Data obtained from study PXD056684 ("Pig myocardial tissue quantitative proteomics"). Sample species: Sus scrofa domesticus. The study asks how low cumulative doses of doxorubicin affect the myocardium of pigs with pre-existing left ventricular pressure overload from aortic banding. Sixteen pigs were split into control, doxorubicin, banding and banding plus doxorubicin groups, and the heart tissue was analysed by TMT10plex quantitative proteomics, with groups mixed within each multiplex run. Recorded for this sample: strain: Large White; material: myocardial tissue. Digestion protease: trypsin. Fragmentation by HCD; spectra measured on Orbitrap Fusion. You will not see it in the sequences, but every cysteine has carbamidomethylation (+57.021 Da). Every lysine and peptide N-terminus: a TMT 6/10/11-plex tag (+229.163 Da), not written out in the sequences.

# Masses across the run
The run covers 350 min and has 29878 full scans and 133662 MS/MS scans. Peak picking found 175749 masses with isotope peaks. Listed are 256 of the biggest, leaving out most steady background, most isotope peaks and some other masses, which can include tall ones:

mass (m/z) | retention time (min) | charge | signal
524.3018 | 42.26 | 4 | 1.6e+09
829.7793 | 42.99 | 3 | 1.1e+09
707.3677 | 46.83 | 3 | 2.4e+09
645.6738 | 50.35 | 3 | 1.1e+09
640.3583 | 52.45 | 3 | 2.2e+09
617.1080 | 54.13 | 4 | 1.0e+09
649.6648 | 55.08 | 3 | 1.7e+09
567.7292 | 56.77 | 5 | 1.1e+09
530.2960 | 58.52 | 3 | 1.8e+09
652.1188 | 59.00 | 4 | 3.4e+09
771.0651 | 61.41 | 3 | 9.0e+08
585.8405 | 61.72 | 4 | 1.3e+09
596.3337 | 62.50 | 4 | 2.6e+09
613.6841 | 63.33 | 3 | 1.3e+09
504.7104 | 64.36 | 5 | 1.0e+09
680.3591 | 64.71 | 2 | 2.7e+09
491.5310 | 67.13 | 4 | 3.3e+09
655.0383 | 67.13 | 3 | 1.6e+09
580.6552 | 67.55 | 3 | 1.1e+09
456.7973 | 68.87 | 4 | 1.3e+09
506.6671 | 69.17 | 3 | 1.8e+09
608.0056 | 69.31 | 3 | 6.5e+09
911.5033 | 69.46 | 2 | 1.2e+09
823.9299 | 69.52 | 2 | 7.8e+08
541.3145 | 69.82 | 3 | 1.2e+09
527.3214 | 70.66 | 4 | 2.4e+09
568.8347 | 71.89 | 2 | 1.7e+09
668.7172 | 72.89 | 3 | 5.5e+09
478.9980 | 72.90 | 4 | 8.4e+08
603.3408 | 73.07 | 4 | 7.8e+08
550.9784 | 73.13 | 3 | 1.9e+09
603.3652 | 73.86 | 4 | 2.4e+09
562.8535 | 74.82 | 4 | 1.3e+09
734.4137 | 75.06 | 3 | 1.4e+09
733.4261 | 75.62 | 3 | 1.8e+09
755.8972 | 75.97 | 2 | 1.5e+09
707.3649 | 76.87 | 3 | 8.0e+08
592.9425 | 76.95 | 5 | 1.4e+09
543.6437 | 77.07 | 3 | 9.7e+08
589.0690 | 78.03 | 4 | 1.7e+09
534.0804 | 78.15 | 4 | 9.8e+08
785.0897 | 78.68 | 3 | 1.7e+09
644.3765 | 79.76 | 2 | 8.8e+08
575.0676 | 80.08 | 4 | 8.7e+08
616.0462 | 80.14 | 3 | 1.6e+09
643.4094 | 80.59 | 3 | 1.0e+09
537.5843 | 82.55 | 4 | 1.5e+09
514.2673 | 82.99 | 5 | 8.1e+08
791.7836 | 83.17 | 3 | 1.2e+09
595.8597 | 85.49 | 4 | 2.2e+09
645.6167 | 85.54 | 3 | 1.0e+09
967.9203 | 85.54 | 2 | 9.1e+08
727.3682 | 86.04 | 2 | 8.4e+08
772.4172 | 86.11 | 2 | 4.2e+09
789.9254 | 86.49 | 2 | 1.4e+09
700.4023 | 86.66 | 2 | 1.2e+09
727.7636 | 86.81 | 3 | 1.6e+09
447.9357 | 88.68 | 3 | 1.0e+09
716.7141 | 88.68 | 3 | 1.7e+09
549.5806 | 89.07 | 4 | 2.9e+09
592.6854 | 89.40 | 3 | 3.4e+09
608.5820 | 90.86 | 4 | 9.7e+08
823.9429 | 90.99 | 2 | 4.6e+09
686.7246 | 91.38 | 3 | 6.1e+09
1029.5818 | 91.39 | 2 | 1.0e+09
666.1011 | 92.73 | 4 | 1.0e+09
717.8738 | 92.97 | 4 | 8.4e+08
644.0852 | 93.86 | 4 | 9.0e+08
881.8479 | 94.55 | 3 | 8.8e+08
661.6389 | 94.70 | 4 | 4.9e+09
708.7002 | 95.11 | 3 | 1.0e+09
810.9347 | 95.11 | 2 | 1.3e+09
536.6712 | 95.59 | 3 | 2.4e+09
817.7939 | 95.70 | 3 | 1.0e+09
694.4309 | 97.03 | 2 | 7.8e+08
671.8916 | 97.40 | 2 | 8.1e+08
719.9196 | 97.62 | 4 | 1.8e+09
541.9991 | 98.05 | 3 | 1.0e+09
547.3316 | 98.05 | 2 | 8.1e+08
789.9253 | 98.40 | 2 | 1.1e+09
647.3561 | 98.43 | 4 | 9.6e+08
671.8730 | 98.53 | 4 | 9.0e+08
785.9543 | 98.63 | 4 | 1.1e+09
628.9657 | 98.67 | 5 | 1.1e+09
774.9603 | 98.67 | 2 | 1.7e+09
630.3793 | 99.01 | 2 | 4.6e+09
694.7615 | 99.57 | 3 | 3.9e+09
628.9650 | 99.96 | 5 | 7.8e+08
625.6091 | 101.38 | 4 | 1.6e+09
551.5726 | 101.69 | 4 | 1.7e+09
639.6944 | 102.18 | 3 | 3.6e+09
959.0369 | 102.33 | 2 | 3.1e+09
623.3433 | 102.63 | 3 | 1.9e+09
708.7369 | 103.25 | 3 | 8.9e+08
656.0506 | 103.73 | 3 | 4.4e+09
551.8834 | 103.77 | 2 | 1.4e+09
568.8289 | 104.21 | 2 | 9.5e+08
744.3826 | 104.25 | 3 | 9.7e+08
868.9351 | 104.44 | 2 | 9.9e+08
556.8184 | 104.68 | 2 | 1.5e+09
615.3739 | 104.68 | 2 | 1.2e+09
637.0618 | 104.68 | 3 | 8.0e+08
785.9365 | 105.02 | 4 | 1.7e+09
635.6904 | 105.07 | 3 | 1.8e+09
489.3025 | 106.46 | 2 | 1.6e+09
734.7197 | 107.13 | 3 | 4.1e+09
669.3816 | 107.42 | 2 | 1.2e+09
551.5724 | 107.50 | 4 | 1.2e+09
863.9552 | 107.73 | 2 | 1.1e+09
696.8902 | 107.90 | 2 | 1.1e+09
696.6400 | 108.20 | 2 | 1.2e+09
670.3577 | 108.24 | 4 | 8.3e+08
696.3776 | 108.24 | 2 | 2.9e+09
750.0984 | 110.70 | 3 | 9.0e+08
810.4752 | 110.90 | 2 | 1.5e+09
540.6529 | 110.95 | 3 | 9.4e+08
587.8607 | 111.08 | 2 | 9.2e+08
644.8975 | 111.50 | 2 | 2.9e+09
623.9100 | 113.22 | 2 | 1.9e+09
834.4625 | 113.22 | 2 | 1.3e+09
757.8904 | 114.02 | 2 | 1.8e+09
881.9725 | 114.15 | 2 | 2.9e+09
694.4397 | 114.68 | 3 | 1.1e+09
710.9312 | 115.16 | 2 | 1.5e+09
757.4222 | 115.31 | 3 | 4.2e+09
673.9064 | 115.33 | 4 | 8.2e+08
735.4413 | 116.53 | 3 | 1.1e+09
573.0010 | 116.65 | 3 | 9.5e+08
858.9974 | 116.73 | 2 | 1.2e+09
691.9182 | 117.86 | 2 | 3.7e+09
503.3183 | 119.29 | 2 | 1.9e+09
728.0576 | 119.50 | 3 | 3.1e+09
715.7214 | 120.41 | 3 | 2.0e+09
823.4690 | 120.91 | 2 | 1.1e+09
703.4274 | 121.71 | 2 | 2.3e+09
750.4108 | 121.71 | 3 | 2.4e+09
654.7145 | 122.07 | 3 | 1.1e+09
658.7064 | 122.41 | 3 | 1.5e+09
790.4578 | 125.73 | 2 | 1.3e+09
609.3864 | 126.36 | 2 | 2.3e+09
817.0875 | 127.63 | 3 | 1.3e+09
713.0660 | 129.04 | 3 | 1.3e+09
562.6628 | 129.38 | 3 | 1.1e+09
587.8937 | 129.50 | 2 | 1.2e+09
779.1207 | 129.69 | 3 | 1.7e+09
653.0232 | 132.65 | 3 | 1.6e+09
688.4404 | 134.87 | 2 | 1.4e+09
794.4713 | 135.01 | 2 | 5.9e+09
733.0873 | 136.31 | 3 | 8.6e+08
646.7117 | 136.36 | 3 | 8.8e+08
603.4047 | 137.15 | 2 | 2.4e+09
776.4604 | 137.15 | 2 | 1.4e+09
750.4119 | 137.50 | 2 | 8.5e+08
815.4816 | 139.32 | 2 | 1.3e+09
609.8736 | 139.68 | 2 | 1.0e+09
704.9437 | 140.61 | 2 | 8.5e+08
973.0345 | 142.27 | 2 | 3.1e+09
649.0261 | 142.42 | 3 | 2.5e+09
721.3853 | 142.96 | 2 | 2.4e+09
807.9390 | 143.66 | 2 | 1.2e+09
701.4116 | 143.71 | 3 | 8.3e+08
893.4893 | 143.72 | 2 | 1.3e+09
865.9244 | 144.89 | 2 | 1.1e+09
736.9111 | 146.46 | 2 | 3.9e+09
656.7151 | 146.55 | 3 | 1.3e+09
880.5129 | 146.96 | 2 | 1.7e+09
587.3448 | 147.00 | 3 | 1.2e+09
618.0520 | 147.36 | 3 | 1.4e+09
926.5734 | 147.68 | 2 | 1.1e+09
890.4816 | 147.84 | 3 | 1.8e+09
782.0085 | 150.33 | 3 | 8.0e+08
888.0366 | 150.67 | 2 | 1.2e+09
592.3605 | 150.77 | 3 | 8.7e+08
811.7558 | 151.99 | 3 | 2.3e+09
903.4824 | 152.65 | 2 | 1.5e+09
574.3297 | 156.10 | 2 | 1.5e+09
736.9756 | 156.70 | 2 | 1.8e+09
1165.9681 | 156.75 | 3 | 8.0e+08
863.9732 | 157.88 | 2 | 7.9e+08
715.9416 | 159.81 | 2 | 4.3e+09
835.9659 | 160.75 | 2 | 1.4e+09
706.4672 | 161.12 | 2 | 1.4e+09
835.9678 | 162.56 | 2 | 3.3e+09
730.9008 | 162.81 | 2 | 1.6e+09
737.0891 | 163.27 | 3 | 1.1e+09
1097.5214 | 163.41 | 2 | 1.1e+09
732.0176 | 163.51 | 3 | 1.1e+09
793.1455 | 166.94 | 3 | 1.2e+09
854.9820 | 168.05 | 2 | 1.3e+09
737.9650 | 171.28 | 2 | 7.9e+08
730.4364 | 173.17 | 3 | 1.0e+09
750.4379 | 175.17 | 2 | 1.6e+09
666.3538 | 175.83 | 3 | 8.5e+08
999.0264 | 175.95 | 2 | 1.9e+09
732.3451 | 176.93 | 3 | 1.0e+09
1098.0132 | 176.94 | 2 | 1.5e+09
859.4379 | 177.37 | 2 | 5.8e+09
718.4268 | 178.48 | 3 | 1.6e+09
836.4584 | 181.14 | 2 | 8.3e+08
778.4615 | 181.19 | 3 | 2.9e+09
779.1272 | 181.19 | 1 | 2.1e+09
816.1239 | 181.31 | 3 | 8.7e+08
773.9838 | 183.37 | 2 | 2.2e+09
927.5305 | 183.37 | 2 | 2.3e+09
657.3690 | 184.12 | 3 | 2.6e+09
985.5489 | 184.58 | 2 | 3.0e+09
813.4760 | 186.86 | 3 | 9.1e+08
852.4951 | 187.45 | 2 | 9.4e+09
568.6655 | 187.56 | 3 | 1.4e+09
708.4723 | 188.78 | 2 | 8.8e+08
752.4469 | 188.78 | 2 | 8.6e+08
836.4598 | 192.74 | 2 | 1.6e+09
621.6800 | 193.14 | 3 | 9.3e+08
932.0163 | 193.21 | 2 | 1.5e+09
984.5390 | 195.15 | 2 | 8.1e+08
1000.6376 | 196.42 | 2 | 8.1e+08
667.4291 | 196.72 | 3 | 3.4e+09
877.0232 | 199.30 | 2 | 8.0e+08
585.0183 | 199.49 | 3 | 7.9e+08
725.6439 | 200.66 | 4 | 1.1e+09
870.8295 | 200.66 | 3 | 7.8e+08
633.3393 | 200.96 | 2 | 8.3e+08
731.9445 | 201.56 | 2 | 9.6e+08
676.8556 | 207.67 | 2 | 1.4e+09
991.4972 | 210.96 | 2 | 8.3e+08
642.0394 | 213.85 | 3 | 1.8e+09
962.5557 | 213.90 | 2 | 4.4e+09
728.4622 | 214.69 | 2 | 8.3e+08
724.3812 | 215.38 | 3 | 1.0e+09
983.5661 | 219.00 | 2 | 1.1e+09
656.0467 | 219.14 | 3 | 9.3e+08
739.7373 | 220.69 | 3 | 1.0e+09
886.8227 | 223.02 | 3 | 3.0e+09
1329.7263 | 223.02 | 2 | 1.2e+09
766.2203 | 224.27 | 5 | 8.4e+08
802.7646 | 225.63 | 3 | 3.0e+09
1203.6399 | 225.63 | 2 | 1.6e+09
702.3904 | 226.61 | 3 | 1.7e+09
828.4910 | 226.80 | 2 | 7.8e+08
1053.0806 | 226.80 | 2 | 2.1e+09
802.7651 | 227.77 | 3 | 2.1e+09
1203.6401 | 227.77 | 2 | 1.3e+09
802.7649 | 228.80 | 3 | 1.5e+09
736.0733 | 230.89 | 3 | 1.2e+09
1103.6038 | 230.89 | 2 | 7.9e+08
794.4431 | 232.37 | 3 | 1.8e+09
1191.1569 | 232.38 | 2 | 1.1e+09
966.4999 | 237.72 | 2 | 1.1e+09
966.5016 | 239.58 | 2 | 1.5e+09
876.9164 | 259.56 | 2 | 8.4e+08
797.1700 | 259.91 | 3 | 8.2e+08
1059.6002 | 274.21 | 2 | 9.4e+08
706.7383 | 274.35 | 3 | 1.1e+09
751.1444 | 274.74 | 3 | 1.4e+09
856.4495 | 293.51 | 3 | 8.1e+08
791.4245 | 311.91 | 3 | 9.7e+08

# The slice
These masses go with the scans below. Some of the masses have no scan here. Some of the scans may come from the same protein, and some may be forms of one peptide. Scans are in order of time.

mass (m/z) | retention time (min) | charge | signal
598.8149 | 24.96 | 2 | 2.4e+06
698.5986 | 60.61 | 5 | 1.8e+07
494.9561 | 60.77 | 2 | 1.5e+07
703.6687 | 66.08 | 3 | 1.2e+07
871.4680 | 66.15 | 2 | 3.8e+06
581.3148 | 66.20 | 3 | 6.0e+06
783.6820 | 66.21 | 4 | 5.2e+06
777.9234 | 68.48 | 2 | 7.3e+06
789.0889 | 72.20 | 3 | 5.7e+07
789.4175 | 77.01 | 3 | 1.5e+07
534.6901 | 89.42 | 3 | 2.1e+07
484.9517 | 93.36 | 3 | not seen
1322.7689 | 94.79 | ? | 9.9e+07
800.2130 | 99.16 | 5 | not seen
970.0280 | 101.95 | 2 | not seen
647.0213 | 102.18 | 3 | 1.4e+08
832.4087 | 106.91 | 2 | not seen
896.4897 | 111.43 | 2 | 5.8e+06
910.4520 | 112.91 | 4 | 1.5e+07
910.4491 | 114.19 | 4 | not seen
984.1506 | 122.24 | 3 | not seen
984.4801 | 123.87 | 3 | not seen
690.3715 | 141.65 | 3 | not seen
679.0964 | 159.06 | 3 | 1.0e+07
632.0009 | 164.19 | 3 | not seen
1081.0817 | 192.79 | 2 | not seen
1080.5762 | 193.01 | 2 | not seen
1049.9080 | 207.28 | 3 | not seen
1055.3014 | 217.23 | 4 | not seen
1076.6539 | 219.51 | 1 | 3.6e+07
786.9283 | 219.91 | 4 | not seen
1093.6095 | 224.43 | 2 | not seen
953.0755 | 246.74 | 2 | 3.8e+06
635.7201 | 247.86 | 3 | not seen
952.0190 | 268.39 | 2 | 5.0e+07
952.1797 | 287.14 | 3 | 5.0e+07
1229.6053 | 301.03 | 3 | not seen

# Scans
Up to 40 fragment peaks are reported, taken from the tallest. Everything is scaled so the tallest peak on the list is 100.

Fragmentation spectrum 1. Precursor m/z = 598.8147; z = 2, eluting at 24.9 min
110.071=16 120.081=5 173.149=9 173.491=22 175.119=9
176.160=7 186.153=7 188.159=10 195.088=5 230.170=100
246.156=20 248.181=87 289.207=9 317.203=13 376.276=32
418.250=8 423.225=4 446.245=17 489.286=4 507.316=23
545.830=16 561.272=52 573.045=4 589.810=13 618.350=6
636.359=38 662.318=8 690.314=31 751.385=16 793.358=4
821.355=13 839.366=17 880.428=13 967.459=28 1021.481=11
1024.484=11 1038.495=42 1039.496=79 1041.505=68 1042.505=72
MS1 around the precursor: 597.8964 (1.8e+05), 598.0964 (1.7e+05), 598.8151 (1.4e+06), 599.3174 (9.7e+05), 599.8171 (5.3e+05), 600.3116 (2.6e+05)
Annotated peaks:
110.071 Imm-H
175.119 y1
230.170 whole tag
289.207 a1
317.203 b1
418.250 a2
446.245 b2
561.272 b3
589.810 precursor-H2O++
636.359 y5
751.385 y6
880.428 y7
Peptide call: SEDQHPVR
Estimated probability: 95%
Alternatives: nothing close

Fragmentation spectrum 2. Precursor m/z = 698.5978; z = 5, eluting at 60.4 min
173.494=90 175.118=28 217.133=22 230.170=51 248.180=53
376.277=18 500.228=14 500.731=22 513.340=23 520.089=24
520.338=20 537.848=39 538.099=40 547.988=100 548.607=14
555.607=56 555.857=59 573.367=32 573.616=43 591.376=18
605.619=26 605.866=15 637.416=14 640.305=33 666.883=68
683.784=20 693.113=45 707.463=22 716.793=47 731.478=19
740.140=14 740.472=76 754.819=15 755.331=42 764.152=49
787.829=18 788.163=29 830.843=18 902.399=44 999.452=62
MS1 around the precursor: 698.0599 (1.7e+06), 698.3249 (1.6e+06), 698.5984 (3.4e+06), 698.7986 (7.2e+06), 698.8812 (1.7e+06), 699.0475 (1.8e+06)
Annotated peaks:
175.118 y1
230.170 whole tag
500.228 y8++
640.305 y5
693.113 b11+++
716.793 b12+++
740.472 b13+++
755.331 y6
764.152 b14+++
787.829 b15+++
788.163 b15+++ 13C
830.843 b16+++
902.399 y7
999.452 y8
Peptide call: KQSPPKKPTPAAAAAEPFDNSTYR
Estimated probability: 90%
Alternatives: nothing close

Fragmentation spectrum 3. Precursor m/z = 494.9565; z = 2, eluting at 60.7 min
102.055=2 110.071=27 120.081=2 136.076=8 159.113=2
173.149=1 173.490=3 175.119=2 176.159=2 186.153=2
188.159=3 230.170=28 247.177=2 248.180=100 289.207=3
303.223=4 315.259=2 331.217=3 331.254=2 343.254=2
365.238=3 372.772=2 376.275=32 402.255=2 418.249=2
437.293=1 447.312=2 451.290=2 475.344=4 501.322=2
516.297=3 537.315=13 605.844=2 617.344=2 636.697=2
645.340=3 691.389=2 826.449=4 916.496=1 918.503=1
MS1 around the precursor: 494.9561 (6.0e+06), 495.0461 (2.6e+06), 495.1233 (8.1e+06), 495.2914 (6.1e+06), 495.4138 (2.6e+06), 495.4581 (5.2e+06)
Annotated peaks: none
Peptide call: no confident match

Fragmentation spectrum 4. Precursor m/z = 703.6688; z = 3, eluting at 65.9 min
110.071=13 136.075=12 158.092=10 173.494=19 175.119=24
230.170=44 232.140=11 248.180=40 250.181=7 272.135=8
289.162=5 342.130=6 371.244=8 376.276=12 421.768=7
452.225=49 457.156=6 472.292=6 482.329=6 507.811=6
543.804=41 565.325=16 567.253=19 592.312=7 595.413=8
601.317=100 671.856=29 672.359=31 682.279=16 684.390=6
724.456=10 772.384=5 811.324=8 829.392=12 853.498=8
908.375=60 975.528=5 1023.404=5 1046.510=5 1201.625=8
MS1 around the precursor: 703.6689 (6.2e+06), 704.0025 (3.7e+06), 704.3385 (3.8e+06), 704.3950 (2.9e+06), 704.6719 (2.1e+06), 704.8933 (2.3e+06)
Annotated peaks:
136.075 Imm-Y
158.092 y1-NH3
175.119 y1
230.170 whole tag
232.140 y2
250.181 b2++
272.135 y3-NH3
289.162 y3
342.130 internal DPE
371.244 b4++
452.225 y4
457.156 internal DDPE
482.329 b2-NH3
543.804 b7++
567.253 y5
592.312 b8-H2O++
595.413 b3-NH3
601.317 b8++
682.279 y6
724.456 b4-NH3
811.324 y7
829.392 b12++
853.498 b5-NH3
908.375 y8
1023.404 y9
1201.625 b8
Peptide call: IRLEETDDPEDDYGGR
Estimated probability: 99%
Alternatives: nothing close

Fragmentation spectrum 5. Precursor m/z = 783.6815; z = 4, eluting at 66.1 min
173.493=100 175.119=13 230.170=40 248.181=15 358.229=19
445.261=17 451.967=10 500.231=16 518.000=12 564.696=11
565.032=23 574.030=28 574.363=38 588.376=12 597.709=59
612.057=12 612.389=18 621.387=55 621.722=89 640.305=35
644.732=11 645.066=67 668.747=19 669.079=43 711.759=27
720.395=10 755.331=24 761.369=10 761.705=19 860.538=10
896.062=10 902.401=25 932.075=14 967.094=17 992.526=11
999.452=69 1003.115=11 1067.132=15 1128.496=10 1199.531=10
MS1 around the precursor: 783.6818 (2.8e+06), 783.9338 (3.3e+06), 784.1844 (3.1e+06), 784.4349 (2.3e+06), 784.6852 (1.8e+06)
Relative to scan 2, this peptide measures about 357.26 Da lighter. The peaks in common include scan 2's y1, y5, y6, y7, y8 and y8++. Shifted by that mass, divided by the ion's charge: scan 2's b11+++ to 574.030 (b10+++ here), b12+++ to 597.709 (b11+++ here), b13+++ to 621.387 (b12+++ here), b14+++ to 645.066 (b13+++ here), b15+++ to 668.747 (b14+++ here).
Annotated peaks:
175.119 y1
230.170 whole tag
358.229 b1
445.261 b2
451.967 b6+++
500.231 y8++
518.000 b8+++
574.030 b10+++
574.363 b10+++ 13C
597.709 b11+++
621.387 b12+++
621.722 b12+++ 13C
640.305 y5
645.066 b13+++
668.747 b14+++
669.079 b14+++ 13C
711.759 b15+++
755.331 y6
860.538 b10++
896.062 b11++
902.401 y7
967.094 b13++
999.452 y8
1067.132 b15++
1128.496 y9
1199.531 y10
Peptide call: QSPPKKPTPAAAAAEPFDNSTYR
Estimated probability: 99%
Alternatives: nothing close

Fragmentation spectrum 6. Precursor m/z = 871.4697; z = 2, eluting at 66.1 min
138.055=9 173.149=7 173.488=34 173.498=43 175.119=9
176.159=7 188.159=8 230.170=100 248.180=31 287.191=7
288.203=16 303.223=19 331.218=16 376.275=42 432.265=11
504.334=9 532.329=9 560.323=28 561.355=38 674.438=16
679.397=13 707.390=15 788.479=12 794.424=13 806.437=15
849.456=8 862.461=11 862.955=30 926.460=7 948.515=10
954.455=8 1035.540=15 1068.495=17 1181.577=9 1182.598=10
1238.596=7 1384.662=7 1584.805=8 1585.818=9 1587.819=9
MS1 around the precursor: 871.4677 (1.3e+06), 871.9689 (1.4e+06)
Annotated peaks:
230.170 whole tag
303.223 a1
331.218 b1
376.275 y1
432.265 b2
504.334 y2
532.329 a3
560.323 b3
561.355 y3
674.438 y4
679.397 a4
707.390 b4
788.479 y5
794.424 b5
862.461 precursor-H2O++
862.955 precursor-NH3++
926.460 a6
948.515 y6
954.455 b6
1035.540 y7
1068.495 b7
1181.577 b8
1238.596 b9
Peptide call: TTQFSCNLGQK
Estimated probability: 99%
Alternatives: nothing close

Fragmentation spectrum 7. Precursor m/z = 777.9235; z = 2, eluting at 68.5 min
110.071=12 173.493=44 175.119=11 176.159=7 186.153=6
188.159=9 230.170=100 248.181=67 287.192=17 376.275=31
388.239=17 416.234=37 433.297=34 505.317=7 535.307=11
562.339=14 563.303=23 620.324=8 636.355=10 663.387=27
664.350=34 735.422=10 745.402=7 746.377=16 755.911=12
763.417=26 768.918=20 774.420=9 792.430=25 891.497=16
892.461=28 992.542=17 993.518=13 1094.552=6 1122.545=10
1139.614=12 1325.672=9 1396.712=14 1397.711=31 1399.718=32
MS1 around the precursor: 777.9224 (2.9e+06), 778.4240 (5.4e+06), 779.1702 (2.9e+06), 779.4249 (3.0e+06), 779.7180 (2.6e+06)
Annotated peaks:
230.170 whole tag
287.192 b1
376.275 y1
388.239 a2
416.234 b2
433.297 y2
535.307 a3
562.339 y3
563.303 b3
636.355 a4
663.387 y4
664.350 b4
735.422 a5
745.402 b5-H2O
763.417 b5
768.918 precursor-H2O++
774.420 y5-H2O
792.430 y5
891.497 y6
892.461 b6
992.542 y7
1094.552 a8
1122.545 b8
1139.614 y8
Peptide call: GEFTVETEGK
Estimated probability: 99%
Alternatives: nothing close

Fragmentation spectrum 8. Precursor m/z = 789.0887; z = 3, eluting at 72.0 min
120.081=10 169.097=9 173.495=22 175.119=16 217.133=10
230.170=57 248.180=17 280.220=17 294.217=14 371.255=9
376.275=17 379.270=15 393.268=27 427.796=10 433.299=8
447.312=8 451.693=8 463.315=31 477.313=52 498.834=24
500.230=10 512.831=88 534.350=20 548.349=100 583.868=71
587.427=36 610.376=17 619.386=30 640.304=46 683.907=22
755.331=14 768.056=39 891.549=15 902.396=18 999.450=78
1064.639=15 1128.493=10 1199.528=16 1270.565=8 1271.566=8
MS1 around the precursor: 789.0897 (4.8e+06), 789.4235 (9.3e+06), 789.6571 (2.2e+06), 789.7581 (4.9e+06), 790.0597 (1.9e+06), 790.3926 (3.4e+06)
Compared with scan 5, this peptide measures about 766.45 Da lighter. Shared peaks include that scan's y1, y5, y6, y7, y8, y8++, y9 and y10. Moved by the same mass, divided by the ion's charge: scan 5's b10++ to 477.313 (b5++ here), b11++ to 512.831 (b6++ here), b13++ to 583.868 (b8++ here), b15++ to 683.907 (b10++ here).
Annotated peaks:
120.081 Imm-F
169.097 internal PA
175.119 y1
230.170 whole tag
294.217 b1++
393.268 b3++
477.313 b5++
500.230 y8++
512.831 b6++
548.349 b7++
583.868 b8++
587.427 b1
610.376 b9-H2O++
619.386 b9++
640.304 y5
683.907 b10++
755.331 y6
902.396 y7
999.450 y8
1128.493 y9
1199.528 y10
1270.565 y11
1271.566 y11 13C
Peptide call: KPTPAAAAAEPFDNSTYR
Estimated probability: 99%
Alternatives: nothing close

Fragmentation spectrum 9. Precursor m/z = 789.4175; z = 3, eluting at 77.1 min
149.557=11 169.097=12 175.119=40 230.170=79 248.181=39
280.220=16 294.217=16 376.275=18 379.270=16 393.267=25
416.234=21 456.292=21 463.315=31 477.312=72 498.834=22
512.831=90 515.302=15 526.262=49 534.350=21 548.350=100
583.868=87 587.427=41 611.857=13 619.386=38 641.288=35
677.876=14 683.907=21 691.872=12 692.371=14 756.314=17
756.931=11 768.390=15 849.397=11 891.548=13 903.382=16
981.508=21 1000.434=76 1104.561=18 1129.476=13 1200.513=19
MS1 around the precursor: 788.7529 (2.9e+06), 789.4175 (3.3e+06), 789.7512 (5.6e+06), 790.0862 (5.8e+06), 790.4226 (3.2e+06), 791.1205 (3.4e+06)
Relative to scan 8, this peptide measures about 0.99 Da heavier. Shared peaks include scan 8's b3++, b5++, b6++, b7++, b8++, b9++, b10++ and y1. Moved by the same mass: scan 8's y5 to 641.288, y6 to 756.314, y7 to 903.382, y8 to 1000.434, y9 to 1129.476.
Annotated peaks:
169.097 internal PA
175.119 y1
230.170 whole tag
294.217 b1++
393.267 b3++
477.312 b5++
512.831 b6++
526.262 y4
548.350 b7++
583.868 b8++
587.427 b1
619.386 b9++
641.288 y5
683.907 b10++
756.314 y6
903.382 y7
1000.434 y8
1129.476 y9
1200.513 y10
Peptide call: KPTPAAAAAEPFDN[Deamidated]STYR
Estimated probability: 99%
Alternatives: nothing close

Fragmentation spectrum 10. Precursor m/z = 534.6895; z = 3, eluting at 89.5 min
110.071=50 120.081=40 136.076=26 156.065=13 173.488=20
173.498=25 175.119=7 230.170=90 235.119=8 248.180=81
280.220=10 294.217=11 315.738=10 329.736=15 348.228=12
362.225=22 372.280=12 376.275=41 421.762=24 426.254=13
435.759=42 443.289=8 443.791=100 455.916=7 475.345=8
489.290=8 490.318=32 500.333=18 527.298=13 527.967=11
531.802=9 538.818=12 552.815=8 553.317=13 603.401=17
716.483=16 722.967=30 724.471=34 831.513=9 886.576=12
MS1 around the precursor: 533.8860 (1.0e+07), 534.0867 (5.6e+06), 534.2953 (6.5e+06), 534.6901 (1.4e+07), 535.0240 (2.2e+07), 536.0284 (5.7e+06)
Annotated peaks:
230.170 whole tag
294.217 b1++
329.736 b2++
376.275 y1
443.791 b4++
490.318 y2
500.333 b5++
603.401 y3
716.483 y4
831.513 y5
886.576 b4
Peptide call: KALDLINK
Estimated probability: 99%
Alternatives: nothing close

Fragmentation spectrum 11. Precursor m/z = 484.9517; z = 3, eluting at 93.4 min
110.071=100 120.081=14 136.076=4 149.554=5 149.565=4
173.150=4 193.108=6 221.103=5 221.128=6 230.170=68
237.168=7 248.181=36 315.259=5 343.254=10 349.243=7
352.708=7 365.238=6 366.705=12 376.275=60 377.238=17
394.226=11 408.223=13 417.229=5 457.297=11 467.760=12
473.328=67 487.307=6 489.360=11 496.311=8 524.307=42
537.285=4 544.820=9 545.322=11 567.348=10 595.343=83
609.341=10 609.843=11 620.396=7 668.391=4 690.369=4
Annotated peaks:
110.071 Imm-H
120.081 Imm-F
230.170 whole tag
237.168 y2++
349.243 a1
366.705 b4++
376.275 y1
377.238 b1
408.223 b5-H2O++
417.229 b5++
473.328 y2
496.311 a2
524.307 b2
567.348 a3
595.343 b3
620.396 y3
Peptide call: FFAHTFPK
Estimated probability: 99%
Alternatives: nothing close

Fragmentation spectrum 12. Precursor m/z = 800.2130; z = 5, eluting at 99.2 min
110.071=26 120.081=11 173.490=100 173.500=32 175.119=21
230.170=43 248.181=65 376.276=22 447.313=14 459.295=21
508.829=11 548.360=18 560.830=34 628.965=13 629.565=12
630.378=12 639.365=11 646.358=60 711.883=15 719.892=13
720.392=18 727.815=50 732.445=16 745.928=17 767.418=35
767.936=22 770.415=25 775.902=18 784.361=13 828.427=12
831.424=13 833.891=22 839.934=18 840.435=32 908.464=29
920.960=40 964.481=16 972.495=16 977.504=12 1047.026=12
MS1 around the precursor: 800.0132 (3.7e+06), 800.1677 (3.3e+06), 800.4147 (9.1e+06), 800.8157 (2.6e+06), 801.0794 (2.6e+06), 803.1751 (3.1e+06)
Annotated peaks:
110.071 Imm-H
120.081 Imm-F
175.119 y1
230.170 whole tag
459.295 b4++
508.829 b5++
560.830 y8++
646.358 b7++
719.892 b8++
720.392 b8++ 13C
770.415 b9++
775.902 y11++
831.424 y12-NH3++
839.934 y12++
840.435 y12++ 13C
908.464 y13++
920.960 b12++
972.495 y14++
977.504 b13++
Peptide call: KTQTVCDFTN[Deamidated]GELVQHQEWDGKESTITR picked at isotope +1
Estimated probability: 90%
Alternatives: nothing close

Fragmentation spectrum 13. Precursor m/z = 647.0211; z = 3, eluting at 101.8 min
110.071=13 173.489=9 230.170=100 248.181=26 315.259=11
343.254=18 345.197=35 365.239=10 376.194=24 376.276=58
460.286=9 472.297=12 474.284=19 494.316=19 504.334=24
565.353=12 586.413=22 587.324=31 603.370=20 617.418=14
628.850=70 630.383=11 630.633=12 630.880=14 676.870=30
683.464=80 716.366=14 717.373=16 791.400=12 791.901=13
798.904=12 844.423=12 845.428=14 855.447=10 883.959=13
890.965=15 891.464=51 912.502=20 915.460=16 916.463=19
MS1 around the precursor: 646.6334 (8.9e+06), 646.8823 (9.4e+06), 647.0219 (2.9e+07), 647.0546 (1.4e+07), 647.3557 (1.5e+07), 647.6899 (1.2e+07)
Annotated peaks:
230.170 whole tag
376.276 y1
472.297 b2
587.324 b3
630.383 y3-NH3
676.870 y9++
716.366 b4
Peptide call: EIDEYITQARDK
Estimated probability: 85%
Alternatives: IEDEYITQARDK 5%

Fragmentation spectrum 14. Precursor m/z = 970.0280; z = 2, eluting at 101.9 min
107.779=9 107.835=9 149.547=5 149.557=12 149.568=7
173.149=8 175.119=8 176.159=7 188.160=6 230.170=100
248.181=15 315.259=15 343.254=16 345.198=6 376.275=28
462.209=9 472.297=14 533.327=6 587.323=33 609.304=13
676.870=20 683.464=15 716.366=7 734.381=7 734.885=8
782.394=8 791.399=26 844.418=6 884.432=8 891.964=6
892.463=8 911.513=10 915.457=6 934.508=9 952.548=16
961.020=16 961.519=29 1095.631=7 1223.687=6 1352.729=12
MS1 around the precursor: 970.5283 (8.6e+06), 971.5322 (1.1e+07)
Same neutral mass as scan 13, at another charge and at about the same time. Shared peaks include that scan's b2, b3, b4, y1 and y9++.
Annotated peaks:
230.170 whole tag
376.275 y1
472.297 b2
587.323 b3
676.870 y9++
716.366 b4
734.381 y10++
734.885 y10++ 13C
782.394 b11++
961.020 precursor-H2O++
961.519 precursor-NH3++
1223.687 y8
1352.729 y9
Peptide call: EIDEYITQARDK
Estimated probability: 90%
Alternatives: nothing close

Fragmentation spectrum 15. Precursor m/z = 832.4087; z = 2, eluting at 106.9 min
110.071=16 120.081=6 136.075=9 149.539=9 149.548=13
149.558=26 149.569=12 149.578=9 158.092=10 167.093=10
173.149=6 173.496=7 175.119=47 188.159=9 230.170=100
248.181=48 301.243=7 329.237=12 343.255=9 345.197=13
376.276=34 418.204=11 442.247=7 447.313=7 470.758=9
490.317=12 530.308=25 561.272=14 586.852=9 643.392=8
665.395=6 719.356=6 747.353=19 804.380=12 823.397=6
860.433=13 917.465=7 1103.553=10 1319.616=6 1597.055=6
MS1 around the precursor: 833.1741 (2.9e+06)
Annotated peaks:
158.092 y1-NH3
175.119 y1
230.170 whole tag
345.197 b1
418.204 y4
561.272 b3
719.356 a4
747.353 b4
804.380 y8
823.397 precursor-H2O++
860.433 b5
917.465 y9
1103.553 y10
1319.616 y12
Peptide call: DSEWILSGEAGDR
Estimated probability: 99%
Alternatives: nothing close

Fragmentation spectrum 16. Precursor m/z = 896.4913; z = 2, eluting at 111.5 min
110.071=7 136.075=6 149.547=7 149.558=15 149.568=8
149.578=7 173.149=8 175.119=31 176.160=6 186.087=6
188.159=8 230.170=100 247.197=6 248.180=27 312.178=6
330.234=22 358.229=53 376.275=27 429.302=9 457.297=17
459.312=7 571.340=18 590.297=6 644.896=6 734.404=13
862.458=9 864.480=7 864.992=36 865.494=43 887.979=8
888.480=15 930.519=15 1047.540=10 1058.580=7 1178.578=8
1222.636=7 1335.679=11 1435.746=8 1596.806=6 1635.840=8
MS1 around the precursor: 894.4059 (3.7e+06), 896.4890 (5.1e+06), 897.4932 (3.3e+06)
Annotated peaks:
136.075 Imm-Y
175.119 y1
230.170 whole tag
330.234 a1
358.229 b1
429.302 a2
457.297 b2
571.340 b3
734.404 b4
862.458 b5
887.979 precursor-NH3++
888.480 precursor-NH3++ 13C
930.519 y8
1047.540 b7
1058.580 y9
1178.578 b8
1335.679 y11
Peptide call: QVNYQGQMVNLIR
Estimated probability: 99%
Alternatives: nothing close

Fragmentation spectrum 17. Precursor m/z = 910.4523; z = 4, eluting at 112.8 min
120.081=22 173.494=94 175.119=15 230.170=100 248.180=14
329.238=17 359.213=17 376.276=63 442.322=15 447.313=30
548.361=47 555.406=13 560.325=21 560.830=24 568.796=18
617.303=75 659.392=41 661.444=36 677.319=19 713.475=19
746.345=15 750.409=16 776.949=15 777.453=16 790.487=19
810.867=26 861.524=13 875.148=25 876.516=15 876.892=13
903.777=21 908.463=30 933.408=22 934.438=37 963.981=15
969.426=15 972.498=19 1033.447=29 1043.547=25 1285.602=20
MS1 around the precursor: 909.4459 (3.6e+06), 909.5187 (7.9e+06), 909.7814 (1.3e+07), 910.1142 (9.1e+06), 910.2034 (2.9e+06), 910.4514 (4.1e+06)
Annotated peaks:
120.081 Imm-F
175.119 y1
230.170 whole tag
560.325 b3
560.830 y8++
659.392 b4
908.463 y13++
963.981 y14-NH3++
972.498 y14++
Peptide call: TQTVCDFTNGELVQHQEWDGKESTITR picked at isotope +1
Estimated probability: 80%
Alternatives: TQTVCDFTN[Deamidated]GELVQHQEWDGKESTITR 5%

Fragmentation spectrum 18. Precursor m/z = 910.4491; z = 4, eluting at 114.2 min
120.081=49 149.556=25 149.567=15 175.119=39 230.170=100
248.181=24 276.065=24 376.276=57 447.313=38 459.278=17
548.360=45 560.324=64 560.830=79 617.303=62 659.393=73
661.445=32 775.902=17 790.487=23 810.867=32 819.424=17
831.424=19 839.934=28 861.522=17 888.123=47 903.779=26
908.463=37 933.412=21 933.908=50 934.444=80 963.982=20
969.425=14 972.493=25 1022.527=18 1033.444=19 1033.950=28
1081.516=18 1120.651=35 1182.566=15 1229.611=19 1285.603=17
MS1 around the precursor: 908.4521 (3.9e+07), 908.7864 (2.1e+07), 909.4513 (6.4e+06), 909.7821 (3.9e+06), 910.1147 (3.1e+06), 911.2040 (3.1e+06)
Annotated peaks:
120.081 Imm-F
175.119 y1
230.170 whole tag
276.065 internal CD
459.278 b2
560.324 b3
560.830 y8++
659.393 b4
775.902 y11++
819.424 b5
831.424 y12-NH3++
839.934 y12++
908.463 y13++
934.444 b6
963.982 y14-NH3++
972.493 y14++
1081.516 b7
1120.651 y8
1182.566 b8
Peptide call: TQTVCDFTN[Deamidated]GELVQHQEWDGKESTITR
Estimated probability: 85%
Alternatives: nothing close

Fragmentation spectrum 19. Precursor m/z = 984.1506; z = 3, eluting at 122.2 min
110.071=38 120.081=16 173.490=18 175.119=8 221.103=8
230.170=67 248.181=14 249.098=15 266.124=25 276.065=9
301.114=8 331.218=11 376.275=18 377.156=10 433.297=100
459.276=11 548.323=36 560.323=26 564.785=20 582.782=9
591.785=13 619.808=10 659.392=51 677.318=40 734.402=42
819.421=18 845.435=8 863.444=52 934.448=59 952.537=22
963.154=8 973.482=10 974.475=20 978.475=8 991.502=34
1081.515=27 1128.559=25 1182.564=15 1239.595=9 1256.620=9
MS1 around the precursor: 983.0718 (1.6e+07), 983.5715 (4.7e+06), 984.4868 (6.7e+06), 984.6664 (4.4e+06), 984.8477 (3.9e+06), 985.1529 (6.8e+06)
Relative to scan 18, this peptide measures about 688.34 Da lighter. The peaks in common include that scan's b2, b3, b4, b5, b6, b7 and b8.
Annotated peaks:
110.071 Imm-H
120.081 Imm-F
230.170 whole tag
266.124 internal QH
276.065 internal CD
301.114 internal NGE
331.218 b1
376.275 y1
433.297 y2
459.276 b2
548.323 y3
560.323 b3
564.785 y7++
619.808 y8-H2O++
659.392 b4
734.402 y4
819.421 b5
845.435 y5-H2O
863.444 y5
934.448 b6
974.475 y6-NH3
978.475 precursor-NH3+++
991.502 y6
1081.515 b7
1128.559 y7
1182.564 b8
1239.595 y8-NH3
1256.620 y8
Peptide call: TQTVCDFTNGELVQHQEWDGK
Estimated probability: 99%
Alternatives: nothing close

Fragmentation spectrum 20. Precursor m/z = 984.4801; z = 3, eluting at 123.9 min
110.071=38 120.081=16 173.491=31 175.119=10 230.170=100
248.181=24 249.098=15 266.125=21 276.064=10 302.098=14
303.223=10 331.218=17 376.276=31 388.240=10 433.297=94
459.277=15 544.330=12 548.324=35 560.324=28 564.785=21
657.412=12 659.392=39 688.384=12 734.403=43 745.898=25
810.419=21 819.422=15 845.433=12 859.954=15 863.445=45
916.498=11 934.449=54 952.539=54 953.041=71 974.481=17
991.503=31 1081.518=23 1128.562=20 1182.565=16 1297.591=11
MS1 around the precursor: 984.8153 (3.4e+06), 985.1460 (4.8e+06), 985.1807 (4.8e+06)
Compared with scan 19, the neutral mass is about 0.99 Da heavier. Shared peaks include scan 19's y1, y2, y3, y4, y5, y6, y7 and y7++.
Annotated peaks:
110.071 Imm-H
120.081 Imm-F
230.170 whole tag
266.125 internal QH
276.064 internal CD
302.098 internal N[Deamidated]GE
303.223 a1
331.218 b1
376.276 y1
433.297 y2
459.277 b2
548.324 y3
560.324 b3
564.785 y7++
659.392 b4
734.403 y4
819.422 b5
845.433 y5-H2O
863.445 y5
934.449 b6
974.481 y6-NH3
991.503 y6
1081.518 b7
1128.562 y7
1182.565 b8
1297.591 b9
Peptide call: TQTVCDFTN[Deamidated]GELVQHQEWDGK
Estimated probability: 95%
Alternatives: nothing close

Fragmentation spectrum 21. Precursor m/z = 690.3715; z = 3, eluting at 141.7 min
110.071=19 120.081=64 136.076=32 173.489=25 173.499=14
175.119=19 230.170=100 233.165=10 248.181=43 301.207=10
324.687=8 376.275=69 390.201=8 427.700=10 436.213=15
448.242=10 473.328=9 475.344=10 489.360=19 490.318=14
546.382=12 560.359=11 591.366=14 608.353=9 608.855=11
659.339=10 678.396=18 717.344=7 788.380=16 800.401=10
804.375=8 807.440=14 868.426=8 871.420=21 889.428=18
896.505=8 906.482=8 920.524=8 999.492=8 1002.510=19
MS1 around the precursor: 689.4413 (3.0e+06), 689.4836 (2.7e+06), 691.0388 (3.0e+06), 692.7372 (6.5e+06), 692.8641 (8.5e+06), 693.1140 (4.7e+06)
Annotated peaks:
120.081 Imm-F
230.170 whole tag
376.275 y1
390.201 internal FLE
448.242 b2
490.318 y2
591.366 y3
659.339 b4
678.396 y4
788.380 b5
807.440 y5
871.420 b6-H2O
889.428 b6
920.524 y6
1002.510 b7
Peptide call: MSPNETLFLESTNK
Estimated probability: 99%
Alternatives: nothing close

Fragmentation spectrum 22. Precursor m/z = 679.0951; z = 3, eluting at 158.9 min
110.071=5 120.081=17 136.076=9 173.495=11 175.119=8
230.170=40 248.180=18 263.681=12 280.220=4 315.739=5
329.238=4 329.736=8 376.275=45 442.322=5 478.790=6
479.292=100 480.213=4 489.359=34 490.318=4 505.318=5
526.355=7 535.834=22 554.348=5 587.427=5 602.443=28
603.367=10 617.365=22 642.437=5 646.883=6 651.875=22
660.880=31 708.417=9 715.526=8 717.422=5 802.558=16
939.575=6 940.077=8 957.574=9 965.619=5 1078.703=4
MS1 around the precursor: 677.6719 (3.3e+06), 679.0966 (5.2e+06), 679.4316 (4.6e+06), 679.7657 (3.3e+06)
Annotated peaks:
136.076 Imm-Y
230.170 whole tag
329.736 b2++
376.275 y1
479.292 b5++
489.359 y2
535.834 b6++
587.427 b1
602.443 y3
617.365 b7++
651.875 b8-H2O++
660.880 b8++
708.417 b9-H2O++
715.526 y4
717.422 b9++
802.558 y5
957.574 b5
965.619 y6
1078.703 y7
Peptide call: KAPSDLYSIILK
Estimated probability: 99%
Alternatives: nothing close

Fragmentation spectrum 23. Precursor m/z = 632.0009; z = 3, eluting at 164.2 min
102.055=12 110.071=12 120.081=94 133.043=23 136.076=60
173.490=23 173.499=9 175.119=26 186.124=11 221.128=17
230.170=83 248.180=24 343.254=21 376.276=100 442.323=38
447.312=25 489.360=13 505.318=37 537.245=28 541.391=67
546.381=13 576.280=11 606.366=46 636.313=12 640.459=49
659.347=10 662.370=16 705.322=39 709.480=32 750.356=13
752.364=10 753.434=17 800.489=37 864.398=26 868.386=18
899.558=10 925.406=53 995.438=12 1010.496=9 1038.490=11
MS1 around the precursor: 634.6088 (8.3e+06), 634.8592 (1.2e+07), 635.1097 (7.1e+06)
Annotated peaks:
133.043 Imm-C(cam)
175.119 y1
230.170 whole tag
343.254 b1
442.323 b2
537.245 y4
541.391 b3
636.313 y5
640.459 b4
750.356 y6
800.489 b5
864.398 y7
899.558 b6
995.438 y8
Peptide call: LVVVCVMNNVTCTR
Estimated probability: 99%
Alternatives: nothing close
Probably co-isolated: WCEYGLTFTEK, 3+, precursor 631.33. Ions: y1 376.276, y2 505.318, b2 576.280, y3 606.366, b3 705.322, y4 753.434, b4 868.386, b5 925.406, b6 1038.490

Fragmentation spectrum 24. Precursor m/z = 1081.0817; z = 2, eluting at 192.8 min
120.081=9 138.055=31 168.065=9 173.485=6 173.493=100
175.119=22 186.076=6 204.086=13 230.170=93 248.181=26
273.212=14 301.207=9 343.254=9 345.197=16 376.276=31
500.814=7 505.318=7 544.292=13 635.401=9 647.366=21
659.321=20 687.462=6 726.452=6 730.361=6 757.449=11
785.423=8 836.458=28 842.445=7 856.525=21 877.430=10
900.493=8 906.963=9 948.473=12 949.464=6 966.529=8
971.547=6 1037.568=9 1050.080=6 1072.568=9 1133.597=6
Annotated peaks:
120.081 Imm-F
175.119 y1
230.170 whole tag
273.212 a1
301.207 b1
544.292 b3
659.321 b4
730.361 b5
757.449 y7
856.525 y8
877.430 b6
948.473 b7
971.547 y9
Peptide call: AQDDAFALQDVPLSSVVR picked at isotope +1
Estimated probability: 99%
Alternatives: nothing close

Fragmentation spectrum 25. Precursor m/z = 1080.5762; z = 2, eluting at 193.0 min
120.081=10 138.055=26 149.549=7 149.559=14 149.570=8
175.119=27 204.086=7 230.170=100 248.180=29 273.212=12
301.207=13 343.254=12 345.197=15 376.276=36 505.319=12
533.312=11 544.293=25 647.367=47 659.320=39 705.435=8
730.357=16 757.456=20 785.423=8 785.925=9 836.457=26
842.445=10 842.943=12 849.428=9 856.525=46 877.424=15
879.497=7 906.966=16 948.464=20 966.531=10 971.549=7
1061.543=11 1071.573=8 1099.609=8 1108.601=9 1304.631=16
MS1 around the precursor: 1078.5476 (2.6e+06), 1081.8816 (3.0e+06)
Annotated peaks:
120.081 Imm-F
175.119 y1
230.170 whole tag
273.212 a1
301.207 b1
544.293 b3
659.320 b4
730.357 b5
757.456 y7
849.428 a6
856.525 y8
877.424 b6
948.464 b7
971.549 y9
1061.543 b8
1071.573 precursor-H2O++
1099.609 y10
1304.631 b10
Peptide call: AQDDAFALQDVPLSSVVR
Estimated probability: 99%
Alternatives: nothing close

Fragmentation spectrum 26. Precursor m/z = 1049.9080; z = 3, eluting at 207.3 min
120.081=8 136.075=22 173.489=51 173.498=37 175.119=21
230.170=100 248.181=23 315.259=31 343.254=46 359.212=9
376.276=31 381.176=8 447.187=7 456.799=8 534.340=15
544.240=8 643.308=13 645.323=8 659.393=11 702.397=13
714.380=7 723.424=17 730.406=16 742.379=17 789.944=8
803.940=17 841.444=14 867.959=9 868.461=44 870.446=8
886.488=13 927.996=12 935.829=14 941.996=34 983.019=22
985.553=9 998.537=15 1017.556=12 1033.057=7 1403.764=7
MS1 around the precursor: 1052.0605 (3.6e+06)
Annotated peaks:
120.081 Imm-F
136.075 Imm-Y
175.119 y1
230.170 whole tag
315.259 a1
343.254 b1
381.176 internal PPGE
447.187 internal PGEY
534.340 y4
544.240 internal PPGEY
643.308 internal PPGEYV
645.323 internal PGEYVV
702.397 y10++
723.424 b5
870.446 internal PNKEGD
886.488 b6
935.829 y23+++
983.019 y15++
985.553 b7
Peptide call: LPPGEYVVVPSTFEPNKEGDFVLR
Estimated probability: 90%
Alternatives: nothing close

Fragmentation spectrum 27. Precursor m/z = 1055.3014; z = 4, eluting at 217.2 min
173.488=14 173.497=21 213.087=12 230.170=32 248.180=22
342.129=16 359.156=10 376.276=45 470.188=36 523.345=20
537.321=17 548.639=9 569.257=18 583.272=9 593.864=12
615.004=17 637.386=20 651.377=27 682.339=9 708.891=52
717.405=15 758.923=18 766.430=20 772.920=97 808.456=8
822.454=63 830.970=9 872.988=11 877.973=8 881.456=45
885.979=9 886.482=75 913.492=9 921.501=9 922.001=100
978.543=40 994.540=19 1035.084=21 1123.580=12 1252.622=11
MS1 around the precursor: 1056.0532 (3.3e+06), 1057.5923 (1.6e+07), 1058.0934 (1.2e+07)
Annotated peaks:
213.087 internal PD
230.170 whole tag
342.129 internal PDE
359.156 internal TQE
376.276 y1
470.188 internal PDEQ
523.345 y2
537.321 b6++
569.257 internal PDEQV
593.864 b7++
637.386 y3
651.377 b8++
682.339 internal PDEQVL
708.891 b9++
766.430 y4
772.920 b10++
822.454 b11++
877.973 b12-NH3++
881.456 y5
886.482 b12++
913.492 b13-NH3++
922.001 b13++
978.543 b14++
994.540 y6
1035.084 b15++
1123.580 y7
1252.622 y8
Peptide call: KAGTQELDDQVQAILPDEQVLSEEEIDENFK
Estimated probability: 99%
Alternatives: nothing close

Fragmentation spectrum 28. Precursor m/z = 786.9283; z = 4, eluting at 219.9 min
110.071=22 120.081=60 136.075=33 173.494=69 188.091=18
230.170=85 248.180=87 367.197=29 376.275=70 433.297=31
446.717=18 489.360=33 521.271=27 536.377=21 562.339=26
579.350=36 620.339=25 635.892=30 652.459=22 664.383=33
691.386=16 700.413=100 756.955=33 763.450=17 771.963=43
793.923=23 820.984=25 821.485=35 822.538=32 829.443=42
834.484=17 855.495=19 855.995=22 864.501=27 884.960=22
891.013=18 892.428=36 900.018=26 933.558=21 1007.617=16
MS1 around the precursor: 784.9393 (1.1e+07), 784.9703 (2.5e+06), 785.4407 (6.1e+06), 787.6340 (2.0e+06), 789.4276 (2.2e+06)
Annotated peaks:
110.071 Imm-H
120.081 Imm-F
136.075 Imm-Y
230.170 whole tag
376.275 y1
489.360 y2
763.450 y12-NH3++
771.963 y12++
822.538 y5
892.428 b6
1007.617 y7
Peptide call: DM[Oxidation]ETIGFAVYEVPPELVGQPVHLK picked at isotope +2
Estimated probability: 90%
Alternatives: nothing close

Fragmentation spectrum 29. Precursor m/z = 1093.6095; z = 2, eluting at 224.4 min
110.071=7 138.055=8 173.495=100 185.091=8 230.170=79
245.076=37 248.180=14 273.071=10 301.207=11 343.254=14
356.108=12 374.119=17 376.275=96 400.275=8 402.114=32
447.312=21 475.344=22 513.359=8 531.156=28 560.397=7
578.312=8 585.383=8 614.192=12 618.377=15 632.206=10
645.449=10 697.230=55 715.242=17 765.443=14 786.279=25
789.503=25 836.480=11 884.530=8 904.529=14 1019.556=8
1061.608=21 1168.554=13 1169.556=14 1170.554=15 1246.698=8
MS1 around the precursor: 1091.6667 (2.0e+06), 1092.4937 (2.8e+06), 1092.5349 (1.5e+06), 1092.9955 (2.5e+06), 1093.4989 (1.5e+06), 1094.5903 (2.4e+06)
Annotated peaks:
110.071 Imm-H
230.170 whole tag
343.254 b1
376.275 y1
447.312 y2
560.397 y3
585.383 b3
884.530 b6
1061.608 precursor-CH4SO++
Peptide call: LLEALDEM[Oxidation]LTHDIAK
Estimated probability: 90%
Alternatives: nothing close

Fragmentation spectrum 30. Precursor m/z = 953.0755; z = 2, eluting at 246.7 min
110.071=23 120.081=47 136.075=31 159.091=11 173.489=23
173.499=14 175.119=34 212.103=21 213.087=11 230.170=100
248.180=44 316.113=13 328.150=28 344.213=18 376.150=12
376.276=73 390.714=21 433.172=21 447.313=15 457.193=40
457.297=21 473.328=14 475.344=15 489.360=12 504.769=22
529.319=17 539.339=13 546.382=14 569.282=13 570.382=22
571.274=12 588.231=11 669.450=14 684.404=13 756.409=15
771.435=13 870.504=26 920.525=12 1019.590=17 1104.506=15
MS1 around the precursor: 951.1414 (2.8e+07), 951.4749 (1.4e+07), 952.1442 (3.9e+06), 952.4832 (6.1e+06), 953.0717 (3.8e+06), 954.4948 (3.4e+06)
Annotated peaks:
136.075 Imm-Y
230.170 whole tag
344.213 b1
376.276 y1
457.297 b2
539.339 y2
570.382 b3
669.450 b4
Peptide call: NLLVENIIDIYK
Estimated probability: 99%
Alternatives: nothing close

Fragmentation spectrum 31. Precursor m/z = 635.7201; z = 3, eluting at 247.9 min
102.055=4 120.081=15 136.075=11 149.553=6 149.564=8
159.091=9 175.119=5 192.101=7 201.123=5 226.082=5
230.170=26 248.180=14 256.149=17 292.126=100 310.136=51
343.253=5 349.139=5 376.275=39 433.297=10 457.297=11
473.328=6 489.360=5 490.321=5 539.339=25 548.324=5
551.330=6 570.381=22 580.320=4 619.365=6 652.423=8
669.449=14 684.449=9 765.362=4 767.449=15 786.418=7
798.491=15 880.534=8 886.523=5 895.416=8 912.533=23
Same neutral mass as scan 30, in a different charge state. The peaks in common include scan 30's b2, b3, b4, y1 and y2.
Annotated peaks:
102.055 Imm-E
136.075 Imm-Y
230.170 whole tag
376.275 y1
457.297 b2
539.339 y2
570.381 b3
652.423 y3
669.449 b4
767.449 y4
798.491 b5
880.534 y5
912.533 b6
Peptide call: NLLVENIIDIYK
Estimated probability: 98%
Alternatives: nothing close

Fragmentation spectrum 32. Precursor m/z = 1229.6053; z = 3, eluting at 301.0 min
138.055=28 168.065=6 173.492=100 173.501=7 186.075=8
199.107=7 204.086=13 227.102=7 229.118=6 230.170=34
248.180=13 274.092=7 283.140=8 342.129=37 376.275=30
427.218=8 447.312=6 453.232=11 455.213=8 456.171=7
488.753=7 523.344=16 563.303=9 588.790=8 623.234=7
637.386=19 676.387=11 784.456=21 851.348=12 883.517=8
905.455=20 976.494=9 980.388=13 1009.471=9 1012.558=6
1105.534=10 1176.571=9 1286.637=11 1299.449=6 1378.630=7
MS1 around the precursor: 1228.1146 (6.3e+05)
Annotated peaks:
230.170 whole tag
342.129 internal PED
376.275 y1
455.213 internal PEDI
456.171 internal NPED
523.344 y2
563.303 b3
637.386 y3
676.387 b4
784.456 y4
883.517 y5
905.455 b6
976.494 b7
1012.558 y6
1105.534 b8
1176.571 b9
1286.637 y8
1378.630 b11
Peptide call: ADFINDAEASDLENPEDIVINCEVFNFK
Estimated probability: 99%
Alternatives: nothing close

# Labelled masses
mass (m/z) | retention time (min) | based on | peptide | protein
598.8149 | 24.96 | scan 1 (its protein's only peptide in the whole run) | SEDQHPVR | Protein transport protein sec16 (A0A4X1U6G3) (rests on one peptide)
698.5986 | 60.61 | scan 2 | KQSPPKKPTPAAAAAEPFDNSTYR | NADH dehydrogenase [ubiquinone] flavoprotein 3, mitochondrial (A0A480TFA5)
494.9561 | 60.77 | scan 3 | unassigned | -
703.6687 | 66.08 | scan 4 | IRLEETDDPEDDYGGR | CAPN1
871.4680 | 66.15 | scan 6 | TTQFSCNLGQK | Cytosolic fatty-acid binding proteins domain-containing protein (A0A4X1UGF3)
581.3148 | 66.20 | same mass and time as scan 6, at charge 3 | TTQFSCNLGQK | Cytosolic fatty-acid binding proteins domain-containing protein (A0A4X1UGF3)
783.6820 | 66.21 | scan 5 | QSPPKKPTPAAAAAEPFDNSTYR | NADH dehydrogenase [ubiquinone] flavoprotein 3, mitochondrial (A0A480TFA5)
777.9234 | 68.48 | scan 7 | GEFTVETEGK | Glycine--tRNA ligase (A0A480SFR1)
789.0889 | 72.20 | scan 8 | KPTPAAAAAEPFDNSTYR | NADH dehydrogenase [ubiquinone] flavoprotein 3, mitochondrial (A0A480TFA5)
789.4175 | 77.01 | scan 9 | KPTPAAAAAEPFDN[Deamidated]STYR | NADH dehydrogenase [ubiquinone] flavoprotein 3, mitochondrial (A0A480TFA5)
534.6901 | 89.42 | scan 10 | KALDLINK | Histidine-rich glycoprotein (A0A8D1ISJ5)
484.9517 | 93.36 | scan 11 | FFAHTFPK | Histidine-rich glycoprotein (A0A8D1ISJ5)
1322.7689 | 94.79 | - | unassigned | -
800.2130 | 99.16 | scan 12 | KTQTVCDFTN[Deamidated]GELVQHQEWDGKESTITR picked at isotope +1 | Cytosolic fatty-acid binding proteins domain-containing protein (A0A4X1UGF3)
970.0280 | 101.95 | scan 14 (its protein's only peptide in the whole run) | EIDEYITQARDK | REEP2 (rests on one peptide)
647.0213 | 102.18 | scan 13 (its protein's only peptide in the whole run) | EIDEYITQARDK | REEP2 (rests on one peptide)
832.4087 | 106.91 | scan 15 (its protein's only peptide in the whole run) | DSEWILSGEAGDR | CD151 molecule (Raph blood group) (A0A8D0NRK8) (rests on one peptide)
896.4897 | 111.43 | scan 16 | QVNYQGQMVNLIR | CAPN1
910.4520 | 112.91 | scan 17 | TQTVCDFTNGELVQHQEWDGKESTITR picked at isotope +1 (modification uncertain) | Cytosolic fatty-acid binding proteins domain-containing protein (A0A4X1UGF3)
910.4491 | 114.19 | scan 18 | TQTVCDFTN[Deamidated]GELVQHQEWDGKESTITR | Cytosolic fatty-acid binding proteins domain-containing protein (A0A4X1UGF3)
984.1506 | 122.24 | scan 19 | TQTVCDFTNGELVQHQEWDGK | Cytosolic fatty-acid binding proteins domain-containing protein (A0A4X1UGF3)
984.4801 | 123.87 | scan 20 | TQTVCDFTN[Deamidated]GELVQHQEWDGK | Cytosolic fatty-acid binding proteins domain-containing protein (A0A4X1UGF3)
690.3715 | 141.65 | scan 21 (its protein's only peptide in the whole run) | MSPNETLFLESTNK | RRAGD (rests on one peptide)
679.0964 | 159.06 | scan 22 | KAPSDLYSIILK | CAPN1
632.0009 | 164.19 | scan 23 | LVVVCVMNNVTCTR | Cytosolic fatty-acid binding proteins domain-containing protein (A0A4X1UGF3)
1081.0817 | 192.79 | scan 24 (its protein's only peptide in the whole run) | AQDDAFALQDVPLSSVVR picked at isotope +1 | MRPL11 (rests on one peptide)
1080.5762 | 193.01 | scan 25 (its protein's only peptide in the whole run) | AQDDAFALQDVPLSSVVR | MRPL11 (rests on one peptide)
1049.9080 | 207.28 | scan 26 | LPPGEYVVVPSTFEPNKEGDFVLR | CAPN1
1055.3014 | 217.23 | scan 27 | KAGTQELDDQVQAILPDEQVLSEEEIDENFK | CAPN1
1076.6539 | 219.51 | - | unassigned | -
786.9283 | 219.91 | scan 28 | DM[Oxidation]ETIGFAVYEVPPELVGQPVHLK picked at isotope +2 | CAPN1
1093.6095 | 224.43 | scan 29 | LLEALDEM[Oxidation]LTHDIAK | EHD2
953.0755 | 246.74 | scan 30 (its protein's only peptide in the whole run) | NLLVENIIDIYK | TRIM55 (rests on one peptide)
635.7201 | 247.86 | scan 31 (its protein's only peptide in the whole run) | NLLVENIIDIYK | TRIM55 (rests on one peptide)
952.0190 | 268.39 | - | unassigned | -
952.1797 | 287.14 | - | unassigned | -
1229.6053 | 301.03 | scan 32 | ADFINDAEASDLENPEDIVINCEVFNFK | Histidine-rich glycoprotein (A0A8D1ISJ5)

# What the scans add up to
- Scans 2, 5, 8 and 9: 3 peptides of NADH dehydrogenase [ubiquinone] flavoprotein 3, mitochondrial (A0A480TFA5). These scans cover residues 76-99 of its 135 residues.
- Scans 4, 16, 22, 26, 27 and 28: 6 peptides of Calpain-1 catalytic subunit (CAPN1, P35750). These scans cover residues 229-240, 281-293, 399-414, 438-461, 489-512 and 518-548 of its 714 residues.
- Scans 6, 12, 17, 18, 19, 20 and 23: 5 peptides of Cytosolic fatty-acid binding proteins domain-containing protein (A0A4X1UGF3). These scans cover residues 161-171, 181-208 and 215-228 of its 234 residues.
- Scans 10, 11 and 32: 3 peptides of Histidine-rich glycoprotein (A0A8D1ISJ5). These scans cover residues 36-43, 220-247 and 554-561 of its 561 residues.